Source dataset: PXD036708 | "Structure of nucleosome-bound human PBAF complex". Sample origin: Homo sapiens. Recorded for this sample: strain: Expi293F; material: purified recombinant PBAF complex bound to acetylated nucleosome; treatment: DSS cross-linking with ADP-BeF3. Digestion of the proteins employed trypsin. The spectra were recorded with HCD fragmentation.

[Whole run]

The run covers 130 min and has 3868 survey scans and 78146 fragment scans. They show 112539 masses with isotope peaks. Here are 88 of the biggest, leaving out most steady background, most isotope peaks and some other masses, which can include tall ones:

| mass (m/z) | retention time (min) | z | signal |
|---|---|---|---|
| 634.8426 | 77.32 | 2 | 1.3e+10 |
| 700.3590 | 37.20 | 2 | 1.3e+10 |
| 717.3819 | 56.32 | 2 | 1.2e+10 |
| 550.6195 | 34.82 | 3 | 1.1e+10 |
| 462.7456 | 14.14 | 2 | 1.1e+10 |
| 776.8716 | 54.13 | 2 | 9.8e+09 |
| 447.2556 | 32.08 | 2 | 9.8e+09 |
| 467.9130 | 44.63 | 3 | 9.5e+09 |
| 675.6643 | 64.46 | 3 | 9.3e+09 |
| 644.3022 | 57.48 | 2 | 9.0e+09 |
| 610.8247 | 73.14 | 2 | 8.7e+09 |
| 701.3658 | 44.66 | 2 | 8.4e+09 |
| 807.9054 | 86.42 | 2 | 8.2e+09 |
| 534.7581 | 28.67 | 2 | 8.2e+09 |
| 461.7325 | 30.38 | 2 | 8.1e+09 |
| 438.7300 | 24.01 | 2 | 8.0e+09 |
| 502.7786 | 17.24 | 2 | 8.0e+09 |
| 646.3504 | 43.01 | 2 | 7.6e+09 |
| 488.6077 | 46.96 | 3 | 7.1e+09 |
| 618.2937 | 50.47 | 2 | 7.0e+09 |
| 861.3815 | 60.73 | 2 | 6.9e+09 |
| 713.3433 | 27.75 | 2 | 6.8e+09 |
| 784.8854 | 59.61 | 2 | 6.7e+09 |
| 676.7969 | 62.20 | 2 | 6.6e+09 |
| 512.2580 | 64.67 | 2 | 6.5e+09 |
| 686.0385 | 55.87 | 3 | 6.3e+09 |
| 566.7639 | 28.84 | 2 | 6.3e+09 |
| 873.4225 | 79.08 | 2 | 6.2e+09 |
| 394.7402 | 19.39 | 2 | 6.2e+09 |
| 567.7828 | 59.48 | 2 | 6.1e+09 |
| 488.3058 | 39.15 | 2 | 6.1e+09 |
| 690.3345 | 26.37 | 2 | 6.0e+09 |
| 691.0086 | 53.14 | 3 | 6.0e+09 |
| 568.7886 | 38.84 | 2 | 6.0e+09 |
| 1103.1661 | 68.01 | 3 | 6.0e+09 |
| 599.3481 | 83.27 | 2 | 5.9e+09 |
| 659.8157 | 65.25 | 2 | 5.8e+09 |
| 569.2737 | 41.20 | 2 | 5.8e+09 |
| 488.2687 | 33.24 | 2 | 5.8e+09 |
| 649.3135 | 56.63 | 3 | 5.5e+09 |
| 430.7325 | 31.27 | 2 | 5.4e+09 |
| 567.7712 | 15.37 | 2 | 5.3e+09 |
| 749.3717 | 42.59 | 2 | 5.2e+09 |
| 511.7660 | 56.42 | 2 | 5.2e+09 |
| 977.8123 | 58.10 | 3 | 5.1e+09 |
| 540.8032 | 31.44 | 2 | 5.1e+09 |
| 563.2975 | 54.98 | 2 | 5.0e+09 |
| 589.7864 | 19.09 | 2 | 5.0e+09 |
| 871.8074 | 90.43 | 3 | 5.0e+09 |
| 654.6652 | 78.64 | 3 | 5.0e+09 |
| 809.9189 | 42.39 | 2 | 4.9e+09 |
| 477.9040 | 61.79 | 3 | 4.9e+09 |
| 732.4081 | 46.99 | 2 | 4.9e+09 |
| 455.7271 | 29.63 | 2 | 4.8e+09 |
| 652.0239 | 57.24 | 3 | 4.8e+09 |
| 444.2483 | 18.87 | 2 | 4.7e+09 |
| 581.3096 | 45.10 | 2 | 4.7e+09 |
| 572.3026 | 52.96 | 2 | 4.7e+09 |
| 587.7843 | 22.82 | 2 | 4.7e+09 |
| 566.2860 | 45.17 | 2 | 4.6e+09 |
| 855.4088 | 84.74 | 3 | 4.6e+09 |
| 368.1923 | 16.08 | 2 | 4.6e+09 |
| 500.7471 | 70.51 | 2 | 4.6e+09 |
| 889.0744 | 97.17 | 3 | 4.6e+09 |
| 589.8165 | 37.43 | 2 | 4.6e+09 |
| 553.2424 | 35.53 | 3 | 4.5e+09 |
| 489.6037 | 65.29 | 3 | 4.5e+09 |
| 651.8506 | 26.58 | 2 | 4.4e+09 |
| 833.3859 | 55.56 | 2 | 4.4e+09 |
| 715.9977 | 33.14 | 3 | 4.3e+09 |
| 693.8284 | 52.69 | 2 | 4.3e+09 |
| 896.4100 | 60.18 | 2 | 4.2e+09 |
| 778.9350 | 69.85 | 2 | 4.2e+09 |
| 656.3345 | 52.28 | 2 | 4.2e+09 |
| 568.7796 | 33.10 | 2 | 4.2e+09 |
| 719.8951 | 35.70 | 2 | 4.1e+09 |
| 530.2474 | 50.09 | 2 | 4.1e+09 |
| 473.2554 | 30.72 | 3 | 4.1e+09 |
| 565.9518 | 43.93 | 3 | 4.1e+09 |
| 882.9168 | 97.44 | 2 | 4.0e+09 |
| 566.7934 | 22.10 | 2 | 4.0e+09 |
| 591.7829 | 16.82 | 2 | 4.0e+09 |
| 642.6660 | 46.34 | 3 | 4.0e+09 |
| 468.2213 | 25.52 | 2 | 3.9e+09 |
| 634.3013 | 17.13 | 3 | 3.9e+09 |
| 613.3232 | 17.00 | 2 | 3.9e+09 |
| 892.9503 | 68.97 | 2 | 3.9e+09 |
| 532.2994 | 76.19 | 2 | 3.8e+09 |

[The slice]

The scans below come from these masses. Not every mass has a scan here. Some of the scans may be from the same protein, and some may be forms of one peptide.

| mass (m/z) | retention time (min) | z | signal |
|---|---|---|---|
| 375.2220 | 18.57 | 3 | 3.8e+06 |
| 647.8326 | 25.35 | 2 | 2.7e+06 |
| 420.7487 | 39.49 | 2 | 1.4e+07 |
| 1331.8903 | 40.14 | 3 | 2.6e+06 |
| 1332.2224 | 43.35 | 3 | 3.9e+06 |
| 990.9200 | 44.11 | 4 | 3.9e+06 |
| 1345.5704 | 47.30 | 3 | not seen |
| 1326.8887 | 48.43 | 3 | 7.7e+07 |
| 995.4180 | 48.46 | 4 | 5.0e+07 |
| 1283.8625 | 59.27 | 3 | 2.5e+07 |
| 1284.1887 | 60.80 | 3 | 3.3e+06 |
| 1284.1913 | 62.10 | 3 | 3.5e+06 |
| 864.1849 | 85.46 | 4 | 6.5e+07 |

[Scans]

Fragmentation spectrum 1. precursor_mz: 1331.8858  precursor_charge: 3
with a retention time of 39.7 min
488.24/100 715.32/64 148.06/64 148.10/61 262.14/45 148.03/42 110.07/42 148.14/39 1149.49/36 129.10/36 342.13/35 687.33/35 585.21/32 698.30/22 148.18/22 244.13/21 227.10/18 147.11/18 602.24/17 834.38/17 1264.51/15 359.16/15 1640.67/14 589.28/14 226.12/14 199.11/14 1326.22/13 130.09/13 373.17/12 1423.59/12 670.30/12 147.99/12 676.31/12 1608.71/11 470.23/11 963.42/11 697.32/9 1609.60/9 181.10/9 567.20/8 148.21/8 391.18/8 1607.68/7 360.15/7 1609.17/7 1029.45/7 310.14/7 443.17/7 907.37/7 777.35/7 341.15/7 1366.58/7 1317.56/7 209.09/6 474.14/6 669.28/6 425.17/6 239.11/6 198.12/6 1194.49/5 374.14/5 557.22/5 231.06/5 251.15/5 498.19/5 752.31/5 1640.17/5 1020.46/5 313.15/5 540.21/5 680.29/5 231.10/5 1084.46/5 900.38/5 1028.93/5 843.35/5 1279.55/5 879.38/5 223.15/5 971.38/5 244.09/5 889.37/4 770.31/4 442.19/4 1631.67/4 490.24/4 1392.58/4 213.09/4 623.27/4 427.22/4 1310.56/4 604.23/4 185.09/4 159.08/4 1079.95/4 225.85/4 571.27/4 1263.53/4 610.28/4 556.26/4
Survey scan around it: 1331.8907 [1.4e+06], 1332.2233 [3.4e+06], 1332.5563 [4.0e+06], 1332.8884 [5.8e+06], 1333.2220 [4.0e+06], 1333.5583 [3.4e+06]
Peptide candidates:
#1 KDDENIPM[Oxidation]ETEETHLEETTESQQNGEEGTSTPEDK	99%
Identified fragments:
110.07 → immonium H
129.10 → y1-H2O
130.09 → y1-NH3
147.11 → y1
159.08 → int. GT
181.10 → int. TP-H2O
199.11 → int. TP
213.09 → int. ET-H2O
223.15 → int. HL-CO
226.12 → b2-H2O
227.10 → b2-NH3
231.06 → int. DD
231.10 → int. ET
239.11 → int. TH
244.09 → int. EN
244.13 → b2
251.15 → int. HL
262.14 → y2
341.15 → b3-H2O
342.13 → b3-NH3
373.17 → y3-H2O
374.14 → int. PM[Oxidation]E
391.18 → y3
443.17 → int. TPED
488.24 → y4
571.27 → y5-H2O
585.21 → b5-NH3
589.28 → y5
602.24 → b5
604.23 → int. PM[Oxidation]ETE
623.27 → y12-H2O++
676.31 → y6
687.33 → a6
697.32 → b6-H2O
698.30 → b6-NH3
715.32 → b6
834.38 → y8
843.35 → b14++
963.42 → y9
1028.93 → b17++
1149.49 → y11
1194.49 → b20++
1263.53 → y12
1310.56 → prec-CH4SO+++
1326.22 → prec-NH3+++
1609.17 → b28++
1631.67 → y29-NH3++
1640.17 → y29++
1640.67 → y29++ isotope

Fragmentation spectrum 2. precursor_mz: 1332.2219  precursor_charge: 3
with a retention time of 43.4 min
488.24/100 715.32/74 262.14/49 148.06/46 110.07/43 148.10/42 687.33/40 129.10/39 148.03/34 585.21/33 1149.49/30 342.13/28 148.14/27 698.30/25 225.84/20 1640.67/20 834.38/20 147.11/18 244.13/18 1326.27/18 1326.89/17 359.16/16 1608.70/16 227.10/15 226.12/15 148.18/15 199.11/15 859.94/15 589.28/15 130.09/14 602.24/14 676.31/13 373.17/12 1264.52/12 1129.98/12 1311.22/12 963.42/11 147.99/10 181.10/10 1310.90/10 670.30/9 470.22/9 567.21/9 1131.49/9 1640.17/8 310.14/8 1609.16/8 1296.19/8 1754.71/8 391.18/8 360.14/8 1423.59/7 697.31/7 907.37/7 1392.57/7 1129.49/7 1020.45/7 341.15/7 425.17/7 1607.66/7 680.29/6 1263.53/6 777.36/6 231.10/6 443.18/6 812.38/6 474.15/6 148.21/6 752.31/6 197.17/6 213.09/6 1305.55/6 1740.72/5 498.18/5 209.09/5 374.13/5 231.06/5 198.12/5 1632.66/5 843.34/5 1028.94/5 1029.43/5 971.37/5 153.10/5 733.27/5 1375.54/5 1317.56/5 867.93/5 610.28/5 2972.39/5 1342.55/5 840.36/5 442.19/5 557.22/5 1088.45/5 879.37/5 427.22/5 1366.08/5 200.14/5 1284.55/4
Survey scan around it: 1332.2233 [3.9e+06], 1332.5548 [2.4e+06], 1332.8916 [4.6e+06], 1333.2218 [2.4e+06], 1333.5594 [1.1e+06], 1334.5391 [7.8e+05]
Compared with scan 1, the neutral mass is about 1.01 Da heavier. Shared peaks include scan 1's y2, y3, y4, y5, y6, y8, y9 and y11. Shifted by that mass, divided by the ion's charge: scan 1's y12 to 1264.52, y29++ to 1640.67.
Peptide candidates:
#1 KDDENIPM[Oxidation]ETEETHLEETTESQQN[Deamidated]GEEGTSTPEDK	99%
Identified fragments:
110.07 → immonium H
129.10 → y1-H2O
130.09 → y1-NH3
147.11 → y1
181.10 → int. TP-H2O
199.11 → int. TP
213.09 → int. ET-H2O
226.12 → b2-H2O
227.10 → b2-NH3
231.06 → int. DD
231.10 → int. ET
244.13 → b2
262.14 → y2
341.15 → b3-H2O
342.13 → b3-NH3
359.16 → b3
360.14 → int. ETE
373.17 → y3-H2O
391.18 → y3
474.15 → int. DDEN
488.24 → y4
585.21 → b5-NH3
589.28 → y5
602.24 → b5
676.31 → y6
687.33 → a6
697.31 → b6-H2O
698.30 → b6-NH3
715.32 → b6
733.27 → int. PM[Oxidation]ETEE
752.31 → y14-NH3++
777.36 → y7
812.38 → b7
834.38 → y8
843.34 → b14++
963.42 → y9
1028.94 → b17++
1088.45 → b9
1129.98 → b19++
1131.49 → y11-H2O
1149.49 → y11
1264.52 → y12
1366.08 → b23++
1375.54 → y13-NH3
1392.57 → y13
1423.59 → b24++
1607.66 → y15
1640.67 → y29++

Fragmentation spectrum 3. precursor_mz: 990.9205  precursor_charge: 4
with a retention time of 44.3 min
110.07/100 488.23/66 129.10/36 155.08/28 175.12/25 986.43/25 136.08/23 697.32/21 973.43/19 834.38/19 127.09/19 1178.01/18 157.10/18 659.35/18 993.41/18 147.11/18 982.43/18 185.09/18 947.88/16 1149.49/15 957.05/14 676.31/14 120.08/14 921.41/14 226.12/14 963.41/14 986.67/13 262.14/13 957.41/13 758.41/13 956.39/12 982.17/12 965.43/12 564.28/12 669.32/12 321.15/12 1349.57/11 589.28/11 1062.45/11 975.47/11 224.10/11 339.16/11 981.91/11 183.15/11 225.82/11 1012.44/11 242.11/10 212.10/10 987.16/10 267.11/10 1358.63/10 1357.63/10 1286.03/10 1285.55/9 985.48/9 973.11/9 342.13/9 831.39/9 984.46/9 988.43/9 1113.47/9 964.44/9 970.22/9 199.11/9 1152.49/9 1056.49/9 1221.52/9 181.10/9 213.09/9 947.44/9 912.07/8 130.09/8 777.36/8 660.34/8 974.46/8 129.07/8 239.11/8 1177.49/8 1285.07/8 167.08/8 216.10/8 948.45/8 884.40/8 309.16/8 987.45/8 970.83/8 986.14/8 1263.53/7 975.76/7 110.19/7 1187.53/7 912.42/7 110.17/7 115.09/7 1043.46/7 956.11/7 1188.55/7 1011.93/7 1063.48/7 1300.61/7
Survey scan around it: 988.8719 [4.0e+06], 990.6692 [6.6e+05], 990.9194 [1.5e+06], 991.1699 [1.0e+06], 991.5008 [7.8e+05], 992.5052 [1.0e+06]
Peptide candidates: unassigned

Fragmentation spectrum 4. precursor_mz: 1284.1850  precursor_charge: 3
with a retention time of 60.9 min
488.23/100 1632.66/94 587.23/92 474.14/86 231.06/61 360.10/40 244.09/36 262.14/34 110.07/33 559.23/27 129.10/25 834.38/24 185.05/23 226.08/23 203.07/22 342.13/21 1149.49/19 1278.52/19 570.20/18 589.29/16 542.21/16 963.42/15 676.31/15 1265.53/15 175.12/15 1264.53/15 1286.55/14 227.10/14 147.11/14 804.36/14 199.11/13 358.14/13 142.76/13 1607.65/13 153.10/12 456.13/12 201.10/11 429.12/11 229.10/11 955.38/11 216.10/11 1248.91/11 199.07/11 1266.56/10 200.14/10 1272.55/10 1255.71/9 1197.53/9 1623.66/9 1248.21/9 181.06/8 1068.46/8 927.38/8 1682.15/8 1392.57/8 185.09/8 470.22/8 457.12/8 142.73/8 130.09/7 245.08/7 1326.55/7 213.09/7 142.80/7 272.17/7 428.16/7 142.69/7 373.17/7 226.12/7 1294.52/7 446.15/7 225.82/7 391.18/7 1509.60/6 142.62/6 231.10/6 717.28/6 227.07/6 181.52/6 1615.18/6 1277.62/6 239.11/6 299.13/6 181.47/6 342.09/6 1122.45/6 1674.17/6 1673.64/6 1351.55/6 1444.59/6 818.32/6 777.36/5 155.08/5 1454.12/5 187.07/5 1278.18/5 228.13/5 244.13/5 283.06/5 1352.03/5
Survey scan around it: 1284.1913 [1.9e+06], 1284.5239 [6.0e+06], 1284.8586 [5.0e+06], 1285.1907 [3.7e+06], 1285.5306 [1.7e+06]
Against scan 2, this peptide measures about 144.11 Da lighter. Shared peaks include that scan's y6, y7, y8, y9, y11, y12, y13 and y15. Moved by the same mass, divided by the ion's charge: that scan's b24++ to 1351.55 (b23++ here).
Peptide candidates:
#1 DDENIPMETEETHLEETTESQQN[Deamidated]GEEGTSTPEDK	98%
Identified fragments:
110.07 → immonium H
129.10 → y1-H2O
130.09 → y1-NH3
147.11 → y1
187.07 → int. GE
199.11 → int. TP
200.14 → int. NI-CO
201.10 → int. PM-CO
203.07 → a2
213.09 → int. ET-H2O
216.10 → int. SQ
226.08 → int. EN-H2O
227.07 → int. DE-H2O
227.10 → int. PE
228.13 → int. NI
229.10 → int. PM
231.06 → b2
231.10 → int. ET
239.11 → int. TH
244.09 → int. EN
244.13 → y2-H2O
245.08 → int. DE
262.14 → y2
342.09 → b3-H2O
358.14 → int. PME
360.10 → b3
373.17 → y3-H2O
391.18 → y3
446.15 → a4
456.13 → b4-H2O
457.12 → b4-NH3
470.22 → y4-H2O
474.14 → b4
488.23 → y4
559.23 → a5
570.20 → b5-NH3
587.23 → b5
589.29 → y5
676.31 → y6
717.28 → int. PMETEE
777.36 → y7
834.38 → y8
963.42 → y9
1122.45 → b19++
1149.49 → y11
1264.53 → y12
1265.53 → y23-H2O++
1278.18 → prec-H2O+++
1278.52 → prec-NH3+++
1351.55 → b23++
1392.57 → y13
1444.59 → b25++
1454.12 → y26++
1509.60 → y27-H2O++
1607.65 → y15
1623.66 → y29-H2O++
1632.66 → y29++
1673.64 → b30-NH3++
1682.15 → b30++

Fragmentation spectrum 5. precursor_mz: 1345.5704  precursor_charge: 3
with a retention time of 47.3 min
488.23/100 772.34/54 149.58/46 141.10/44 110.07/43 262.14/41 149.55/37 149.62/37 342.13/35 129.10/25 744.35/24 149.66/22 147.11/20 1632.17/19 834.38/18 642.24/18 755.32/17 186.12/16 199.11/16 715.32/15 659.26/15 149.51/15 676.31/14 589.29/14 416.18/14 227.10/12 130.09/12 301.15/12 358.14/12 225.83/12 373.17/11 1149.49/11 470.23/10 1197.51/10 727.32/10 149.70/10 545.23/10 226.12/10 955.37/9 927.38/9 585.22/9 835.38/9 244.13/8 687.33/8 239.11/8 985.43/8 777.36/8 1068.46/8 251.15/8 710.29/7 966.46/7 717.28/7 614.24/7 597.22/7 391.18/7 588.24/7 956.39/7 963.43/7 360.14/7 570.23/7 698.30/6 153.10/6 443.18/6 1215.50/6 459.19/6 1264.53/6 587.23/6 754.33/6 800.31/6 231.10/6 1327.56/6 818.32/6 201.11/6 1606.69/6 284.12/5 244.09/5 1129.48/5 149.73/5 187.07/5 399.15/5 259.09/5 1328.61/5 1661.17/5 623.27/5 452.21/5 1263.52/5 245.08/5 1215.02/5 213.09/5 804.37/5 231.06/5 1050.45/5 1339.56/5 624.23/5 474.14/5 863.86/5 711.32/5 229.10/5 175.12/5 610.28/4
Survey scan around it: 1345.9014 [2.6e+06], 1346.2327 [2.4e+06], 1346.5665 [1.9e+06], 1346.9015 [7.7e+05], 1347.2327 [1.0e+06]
Relative to scan 1, this peptide measures about 41.05 Da heavier. Recurring here: scan 1's y3, y4, y5, y6, y8, y9, y11 and y12. Shifted by that mass, divided by the ion's charge: scan 1's b14++ to 863.86, b20++ to 1215.02.
Peptide candidates:
#1 [Carbamidomethyl]-KDDENIPMETEETHLEETTESQQNGEEGTSTPEDK	80%
#2 K[Carbamidomethyl]DDENIPMETEETHLEETTESQQNGEEGTSTPEDK	10%
The fragments leave the site open.
Identified fragments, assuming the first:
110.07 → immonium H
129.10 → y1-H2O
130.09 → y1-NH3
147.11 → y1
186.12 → b1
187.07 → int. GE
199.11 → int. TP
201.11 → int. PM-CO
213.09 → int. ET-H2O
227.10 → int. PE
229.10 → int. PM
231.10 → int. ET
239.11 → int. TH
244.09 → int. EN
244.13 → y2-H2O
245.08 → int. DE
251.15 → int. HL
259.09 → int. EE
262.14 → y2
284.12 → b2-NH3
301.15 → b2
342.13 → int. PED
358.14 → int. PME
360.14 → int. ETE
373.17 → y3-H2O
391.18 → y3
399.15 → b3-NH3
416.18 → b3
443.18 → int. TPED
459.19 → int. PMET
470.23 → y4-H2O
474.14 → int. DDEN
488.23 → y4
589.29 → y5
623.27 → y12-H2O++
642.24 → b5-NH3
659.26 → b5
676.31 → y6
717.28 → int. PMETEE
744.35 → a6
754.33 → b6-H2O
755.32 → b6-NH3
772.34 → b6
777.36 → y7
834.38 → y8
863.86 → b14++
963.43 → y9
1129.48 → b9
1149.49 → y11
1215.02 → b20++
1263.52 → y12
1264.53 → y12 isotope
1339.56 → prec-H2O+++
1606.69 → y15
1632.17 → y29++

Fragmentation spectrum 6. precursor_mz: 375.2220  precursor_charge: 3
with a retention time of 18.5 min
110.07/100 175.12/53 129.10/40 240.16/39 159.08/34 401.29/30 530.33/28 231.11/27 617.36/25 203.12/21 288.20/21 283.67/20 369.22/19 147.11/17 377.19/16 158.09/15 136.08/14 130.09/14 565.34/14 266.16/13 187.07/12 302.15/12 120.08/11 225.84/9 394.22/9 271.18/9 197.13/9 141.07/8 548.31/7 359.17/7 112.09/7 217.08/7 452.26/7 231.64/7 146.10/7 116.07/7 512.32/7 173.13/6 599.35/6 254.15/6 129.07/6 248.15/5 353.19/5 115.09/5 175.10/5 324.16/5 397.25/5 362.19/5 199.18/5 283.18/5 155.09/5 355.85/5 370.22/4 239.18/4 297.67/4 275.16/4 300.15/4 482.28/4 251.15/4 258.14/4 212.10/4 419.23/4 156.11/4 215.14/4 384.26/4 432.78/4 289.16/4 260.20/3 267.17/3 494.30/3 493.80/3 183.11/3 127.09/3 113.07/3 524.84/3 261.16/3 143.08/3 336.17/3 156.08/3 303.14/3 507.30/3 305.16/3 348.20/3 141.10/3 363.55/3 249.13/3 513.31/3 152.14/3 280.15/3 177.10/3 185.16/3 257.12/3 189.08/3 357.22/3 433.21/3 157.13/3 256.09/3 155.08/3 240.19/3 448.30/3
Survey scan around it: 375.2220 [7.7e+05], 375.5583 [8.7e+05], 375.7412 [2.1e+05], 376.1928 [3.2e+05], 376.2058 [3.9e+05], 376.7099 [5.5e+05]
Peptide candidates:
#1 HKQLSELLR	99%
Identified fragments:
110.07 → immonium H
112.09 → immonium R-NH3
158.09 → y1-NH3
175.12 → y1
189.08 → int. SE-CO
217.08 → int. SE
248.15 → b2-H2O
249.13 → b2-NH3
254.15 → b4++
266.16 → b2
271.18 → y2-NH3
288.20 → y2
297.67 → b5++
362.19 → b6++
369.22 → prec-H2O+++
384.26 → y3-NH3
394.22 → b3
401.29 → y3
493.80 → y8++
494.30 → y8++ isotope
507.30 → b4
512.32 → y4-H2O
530.33 → y4
599.35 → y5-H2O
617.36 → y5

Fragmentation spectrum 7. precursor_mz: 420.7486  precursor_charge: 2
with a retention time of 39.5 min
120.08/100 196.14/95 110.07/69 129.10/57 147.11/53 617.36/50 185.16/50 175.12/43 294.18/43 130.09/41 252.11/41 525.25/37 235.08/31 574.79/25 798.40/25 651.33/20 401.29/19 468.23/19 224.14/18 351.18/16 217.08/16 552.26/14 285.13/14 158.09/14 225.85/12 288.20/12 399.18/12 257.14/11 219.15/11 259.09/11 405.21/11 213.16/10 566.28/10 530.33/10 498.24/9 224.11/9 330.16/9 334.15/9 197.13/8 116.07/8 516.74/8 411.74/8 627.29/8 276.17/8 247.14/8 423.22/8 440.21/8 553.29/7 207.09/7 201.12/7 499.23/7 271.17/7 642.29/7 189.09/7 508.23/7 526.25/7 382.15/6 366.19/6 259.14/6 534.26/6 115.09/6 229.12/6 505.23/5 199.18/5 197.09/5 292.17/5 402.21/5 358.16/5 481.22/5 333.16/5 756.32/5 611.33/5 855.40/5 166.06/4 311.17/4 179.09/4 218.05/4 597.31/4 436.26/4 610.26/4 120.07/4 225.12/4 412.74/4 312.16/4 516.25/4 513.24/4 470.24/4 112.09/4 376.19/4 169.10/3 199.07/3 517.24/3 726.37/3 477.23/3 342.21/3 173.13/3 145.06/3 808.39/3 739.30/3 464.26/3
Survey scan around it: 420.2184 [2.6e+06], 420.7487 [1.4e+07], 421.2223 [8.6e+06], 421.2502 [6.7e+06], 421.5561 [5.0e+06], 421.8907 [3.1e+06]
Peptide candidates: unassigned

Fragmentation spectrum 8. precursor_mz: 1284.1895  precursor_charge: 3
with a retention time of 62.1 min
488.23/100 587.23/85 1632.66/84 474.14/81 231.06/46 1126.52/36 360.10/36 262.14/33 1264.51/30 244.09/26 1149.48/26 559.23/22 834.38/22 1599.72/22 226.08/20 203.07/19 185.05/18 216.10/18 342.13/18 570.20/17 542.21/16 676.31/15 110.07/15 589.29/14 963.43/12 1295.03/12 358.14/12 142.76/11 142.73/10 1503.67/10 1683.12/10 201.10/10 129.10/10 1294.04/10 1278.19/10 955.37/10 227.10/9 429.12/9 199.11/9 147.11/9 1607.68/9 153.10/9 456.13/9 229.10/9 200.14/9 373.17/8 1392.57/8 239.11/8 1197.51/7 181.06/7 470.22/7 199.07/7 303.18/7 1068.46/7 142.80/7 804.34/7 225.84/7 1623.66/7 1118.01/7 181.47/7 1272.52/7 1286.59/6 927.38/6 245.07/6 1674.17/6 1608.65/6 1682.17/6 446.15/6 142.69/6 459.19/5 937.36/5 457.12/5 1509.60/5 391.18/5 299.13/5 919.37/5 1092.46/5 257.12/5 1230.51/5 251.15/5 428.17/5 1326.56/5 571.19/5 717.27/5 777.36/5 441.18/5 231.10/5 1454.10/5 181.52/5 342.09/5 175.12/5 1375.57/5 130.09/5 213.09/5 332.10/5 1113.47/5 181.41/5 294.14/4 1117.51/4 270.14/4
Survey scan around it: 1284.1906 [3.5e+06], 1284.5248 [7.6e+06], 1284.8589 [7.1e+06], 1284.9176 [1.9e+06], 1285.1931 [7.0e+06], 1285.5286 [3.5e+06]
The same precursor as scan 4. Recurring here: scan 4's y8, y9, y11, y12, y13, y15, y26++ and y29++.
Peptide candidates:
#1 DDENIPMETEETHLEETTESQQN[Deamidated]GEEGTSTPEDK	99%
Identified fragments:
110.07 → immonium H
129.10 → y1-H2O
130.09 → y1-NH3
147.11 → y1
199.11 → int. TP
201.10 → int. PM-CO
203.07 → a2
213.09 → int. ET-H2O
216.10 → int. SQ
226.08 → int. EN-H2O
227.10 → int. PE
229.10 → int. PM
231.06 → b2
231.10 → int. ET
239.11 → int. TH
244.09 → int. EN
251.15 → int. HL
257.12 → int. QQ
262.14 → y2
332.10 → a3
342.09 → b3-H2O
358.14 → int. PME
360.10 → b3
373.17 → y3-H2O
391.18 → y3
446.15 → a4
456.13 → b4-H2O
457.12 → b4-NH3
459.19 → int. PMET
470.22 → y4-H2O
474.14 → b4
488.23 → y4
559.23 → a5
570.20 → b5-NH3
587.23 → b5
589.29 → y5
676.31 → y6
717.27 → int. PMETEE
777.36 → y7
804.34 → y15++
834.38 → y8
919.37 → y17++
963.43 → y9
1092.46 → y10
1113.47 → b19-H2O++
1149.48 → y11
1264.51 → y12
1278.19 → prec-H2O+++
1294.04 → b22++
1392.57 → y13
1454.10 → y26++
1509.60 → y27-H2O++
1607.68 → y15
1623.66 → y29-H2O++
1632.66 → y29++
1682.17 → b30++

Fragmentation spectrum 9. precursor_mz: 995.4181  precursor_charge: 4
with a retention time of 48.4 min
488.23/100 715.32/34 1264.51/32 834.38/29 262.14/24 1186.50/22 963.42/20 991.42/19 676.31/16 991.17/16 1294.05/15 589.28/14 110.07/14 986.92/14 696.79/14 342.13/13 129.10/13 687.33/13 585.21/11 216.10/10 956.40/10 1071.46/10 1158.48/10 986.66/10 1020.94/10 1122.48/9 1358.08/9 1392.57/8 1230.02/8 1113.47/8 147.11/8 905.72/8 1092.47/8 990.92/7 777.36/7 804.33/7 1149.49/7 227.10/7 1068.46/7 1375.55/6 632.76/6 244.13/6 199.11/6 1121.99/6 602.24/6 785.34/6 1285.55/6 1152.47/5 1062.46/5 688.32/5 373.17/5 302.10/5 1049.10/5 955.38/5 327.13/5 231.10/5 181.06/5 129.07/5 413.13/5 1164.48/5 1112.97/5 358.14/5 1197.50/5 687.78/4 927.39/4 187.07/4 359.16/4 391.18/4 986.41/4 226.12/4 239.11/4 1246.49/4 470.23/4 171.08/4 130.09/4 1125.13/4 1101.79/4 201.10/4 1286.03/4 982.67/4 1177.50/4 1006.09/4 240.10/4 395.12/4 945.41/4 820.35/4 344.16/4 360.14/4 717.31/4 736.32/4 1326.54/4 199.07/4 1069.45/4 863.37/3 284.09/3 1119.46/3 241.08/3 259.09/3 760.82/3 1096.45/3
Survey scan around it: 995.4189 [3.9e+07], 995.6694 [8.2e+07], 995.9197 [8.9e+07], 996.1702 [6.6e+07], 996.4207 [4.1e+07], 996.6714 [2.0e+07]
Compared with scan 2, this peptide measures about 16.00 Da lighter. Shared peaks include scan 2's y5, y6, y7, y8, y9, y11, y12 and y13. Shifted by that mass, divided by the ion's charge: scan 2's b17++ to 1020.94, b23++ to 1358.08.
Peptide candidates:
#1 KDDENIPMETEETHLEETTESQQN[Deamidated]GEEGTSTPEDK	99%
Identified fragments:
110.07 → immonium H
129.10 → y1-H2O
130.09 → y1-NH3
147.11 → y1
171.08 → b3-H2O++
187.07 → int. GE
199.11 → int. TP
216.10 → int. SQ
226.12 → b2-H2O
227.10 → b2-NH3
231.10 → int. ET
239.11 → int. TH
241.08 → int. EE-H2O
244.13 → b2
259.09 → int. EE
262.14 → y2
284.09 → int. N[Deamidated]GE-H2O
302.10 → int. N[Deamidated]GE
342.13 → b3-NH3
344.16 → int. SQQ
358.14 → int. PME
373.17 → y3-H2O
391.18 → y3
488.23 → y4
585.21 → b5-NH3
589.28 → y5
602.24 → b5
632.76 → y12++
676.31 → y6
687.33 → a6
687.78 → y13-H2O++
696.79 → y13++
715.32 → b6
760.82 → y14++
777.36 → y7
804.33 → y15++
820.35 → b21+++
834.38 → y8
905.72 → b23+++
945.41 → y9-H2O
963.42 → y9
990.92 → prec-H2O++++
991.17 → prec-NH3++++
991.42 → prec-NH3++++ isotope
1006.09 → b26+++
1020.94 → b17++
1049.10 → b27+++
1062.46 → b18-H2O++
1071.46 → b18++
1092.47 → y10
1101.79 → b29+++
1112.97 → b19-H2O++
1113.47 → b19-NH3++
1149.49 → y11
1164.48 → b31+++
1177.50 → b20-H2O++
1186.50 → b20++
1230.02 → b21++
1246.49 → y12-H2O
1264.51 → y12
1294.05 → b22++
1358.08 → b23++
1375.55 → y13-NH3
1392.57 → y13

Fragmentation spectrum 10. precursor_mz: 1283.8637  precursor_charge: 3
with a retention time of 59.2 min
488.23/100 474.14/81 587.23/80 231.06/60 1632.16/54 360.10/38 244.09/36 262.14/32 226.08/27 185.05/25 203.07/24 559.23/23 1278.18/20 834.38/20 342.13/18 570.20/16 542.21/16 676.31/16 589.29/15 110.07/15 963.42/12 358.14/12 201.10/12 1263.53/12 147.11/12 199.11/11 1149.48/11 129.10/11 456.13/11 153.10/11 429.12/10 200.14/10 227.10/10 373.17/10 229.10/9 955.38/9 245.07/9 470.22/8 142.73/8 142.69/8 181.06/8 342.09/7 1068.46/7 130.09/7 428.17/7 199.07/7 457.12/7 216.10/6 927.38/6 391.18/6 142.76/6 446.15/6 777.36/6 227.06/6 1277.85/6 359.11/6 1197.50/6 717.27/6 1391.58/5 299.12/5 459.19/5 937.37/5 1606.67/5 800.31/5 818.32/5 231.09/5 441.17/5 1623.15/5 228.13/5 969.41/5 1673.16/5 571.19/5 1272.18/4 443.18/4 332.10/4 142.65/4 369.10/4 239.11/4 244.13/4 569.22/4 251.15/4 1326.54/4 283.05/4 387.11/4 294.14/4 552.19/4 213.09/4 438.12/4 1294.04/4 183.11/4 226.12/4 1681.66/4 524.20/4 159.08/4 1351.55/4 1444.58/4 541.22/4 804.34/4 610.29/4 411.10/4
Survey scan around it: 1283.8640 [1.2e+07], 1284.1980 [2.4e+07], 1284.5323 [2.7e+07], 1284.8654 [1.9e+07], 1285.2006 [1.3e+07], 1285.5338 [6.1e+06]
Relative to scan 4, this peptide measures about 0.96 Da lighter. The peaks in common include scan 4's y3, y4, y5, y6, y7, y8, y9 and y11. Shifted by that mass, divided by the ion's charge: scan 4's b30++ to 1681.66, y13 to 1391.58, y15 to 1606.67.
Peptide candidates:
#1 DDENIPMETEETHLEETTESQQNGEEGTSTPEDK	99%
Identified fragments:
110.07 → immonium H
129.10 → y1-H2O
130.09 → y1-NH3
147.11 → y1
159.08 → int. GT
199.11 → int. TP
200.14 → int. NI-CO
201.10 → int. PM-CO
203.07 → a2
213.09 → int. ET-H2O
216.10 → int. SQ
226.08 → int. EN-H2O
227.10 → int. PE
228.13 → int. NI
229.10 → int. PM
231.06 → b2
231.09 → int. ET
239.11 → int. TH
244.09 → int. EN
244.13 → y2-H2O
251.15 → int. HL
262.14 → y2
332.10 → a3
342.09 → b3-H2O
342.13 → int. PED
358.14 → int. PME
373.17 → y3-H2O
391.18 → y3
443.18 → int. TPED
446.15 → a4
456.13 → b4-H2O
457.12 → b4-NH3
459.19 → int. PMET
470.22 → y4-H2O
474.14 → b4
488.23 → y4
559.23 → a5
569.22 → b5-H2O
570.20 → b5-NH3
587.23 → b5
589.29 → y5
676.31 → y6
717.27 → int. PMETEE
777.36 → y7
834.38 → y8
963.42 → y9
969.41 → y18++
1149.48 → y11
1263.53 → y12
1277.85 → prec-H2O+++
1278.18 → prec-NH3+++
1294.04 → b22++
1391.58 → y13
1606.67 → y15
1673.16 → b30-NH3++
1681.66 → b30++

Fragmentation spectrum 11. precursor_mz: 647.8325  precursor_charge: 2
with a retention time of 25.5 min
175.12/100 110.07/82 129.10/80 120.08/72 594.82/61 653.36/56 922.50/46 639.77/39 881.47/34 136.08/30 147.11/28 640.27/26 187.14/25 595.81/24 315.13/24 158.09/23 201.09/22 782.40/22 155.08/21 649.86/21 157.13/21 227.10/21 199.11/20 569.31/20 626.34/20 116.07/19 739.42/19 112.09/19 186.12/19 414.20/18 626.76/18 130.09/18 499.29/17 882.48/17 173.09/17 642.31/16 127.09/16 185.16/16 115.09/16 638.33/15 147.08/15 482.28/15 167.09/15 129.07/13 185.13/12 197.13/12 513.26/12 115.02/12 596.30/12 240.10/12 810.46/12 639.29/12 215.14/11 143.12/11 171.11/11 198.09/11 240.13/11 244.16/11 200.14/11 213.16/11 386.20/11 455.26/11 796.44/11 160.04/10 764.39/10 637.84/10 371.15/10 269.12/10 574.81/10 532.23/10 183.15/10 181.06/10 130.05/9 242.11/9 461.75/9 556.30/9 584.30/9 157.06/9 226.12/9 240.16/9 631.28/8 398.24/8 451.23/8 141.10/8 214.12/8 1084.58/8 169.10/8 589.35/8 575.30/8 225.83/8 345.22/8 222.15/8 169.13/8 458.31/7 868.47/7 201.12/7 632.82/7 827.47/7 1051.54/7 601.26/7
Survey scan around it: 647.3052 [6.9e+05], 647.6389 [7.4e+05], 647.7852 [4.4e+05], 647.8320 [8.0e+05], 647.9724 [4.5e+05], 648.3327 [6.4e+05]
Peptide candidates:
#1 AENVVEPGPPSAK	99%
Identified fragments:
129.10 → y1-H2O
130.09 → y1-NH3
147.11 → y1
173.09 → a2
200.14 → y2-H2O
201.09 → b2
201.12 → y2-NH3
315.13 → b3
386.20 → a4
414.20 → b4
513.26 → b5
556.30 → y6
653.36 → y7
764.39 → y8-H2O
782.40 → y8
881.47 → y9

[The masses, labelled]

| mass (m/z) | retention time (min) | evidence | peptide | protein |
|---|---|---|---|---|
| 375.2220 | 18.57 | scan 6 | HKQLSELLR | EP300 (or a close relative) |
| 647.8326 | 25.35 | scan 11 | AENVVEPGPPSAK | EP300 |
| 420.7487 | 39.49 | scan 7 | unlabelled | - |
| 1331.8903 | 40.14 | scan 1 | KDDENIPM[Oxidation]ETEETHLEETTESQQNGEEGTSTPEDK | SMARCE1 |
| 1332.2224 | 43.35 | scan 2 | KDDENIPM[Oxidation]ETEETHLEETTESQQN[Deamidated]GEEGTSTPEDK | SMARCE1 |
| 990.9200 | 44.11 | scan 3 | unlabelled | - |
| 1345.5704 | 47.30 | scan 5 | [Carbamidomethyl]-KDDENIPMETEETHLEETTESQQNGEEGTSTPEDK (site uncertain) | SMARCE1 |
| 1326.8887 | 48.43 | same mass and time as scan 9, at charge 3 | KDDENIPMETEETHLEETTESQQN[Deamidated]GEEGTSTPEDK | SMARCE1 |
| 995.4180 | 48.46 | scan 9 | KDDENIPMETEETHLEETTESQQN[Deamidated]GEEGTSTPEDK | SMARCE1 |
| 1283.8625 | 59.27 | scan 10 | DDENIPMETEETHLEETTESQQNGEEGTSTPEDK | SMARCE1 |
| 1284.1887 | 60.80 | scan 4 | DDENIPMETEETHLEETTESQQN[Deamidated]GEEGTSTPEDK | SMARCE1 |
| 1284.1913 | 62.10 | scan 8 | DDENIPMETEETHLEETTESQQN[Deamidated]GEEGTSTPEDK | SMARCE1 |
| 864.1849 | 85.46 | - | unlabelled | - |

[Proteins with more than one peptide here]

- Scans 1, 2, 4, 5, 8, 9 and 10: 2 peptides of SWI/SNF-related matrix-associated actin-dependent regulator of chromatin subfamily E member 1 (SMARCE1, Q969G3). These scans cover residues 333-367 of its 411 residues.
- Scans 6 and 11: 2 peptides of Histone acetyltransferase p300 (EP300, Q09472). These scans cover residues 2-14 and 78-86 of its 2414 residues. 1 of the peptides could also come from a close relative.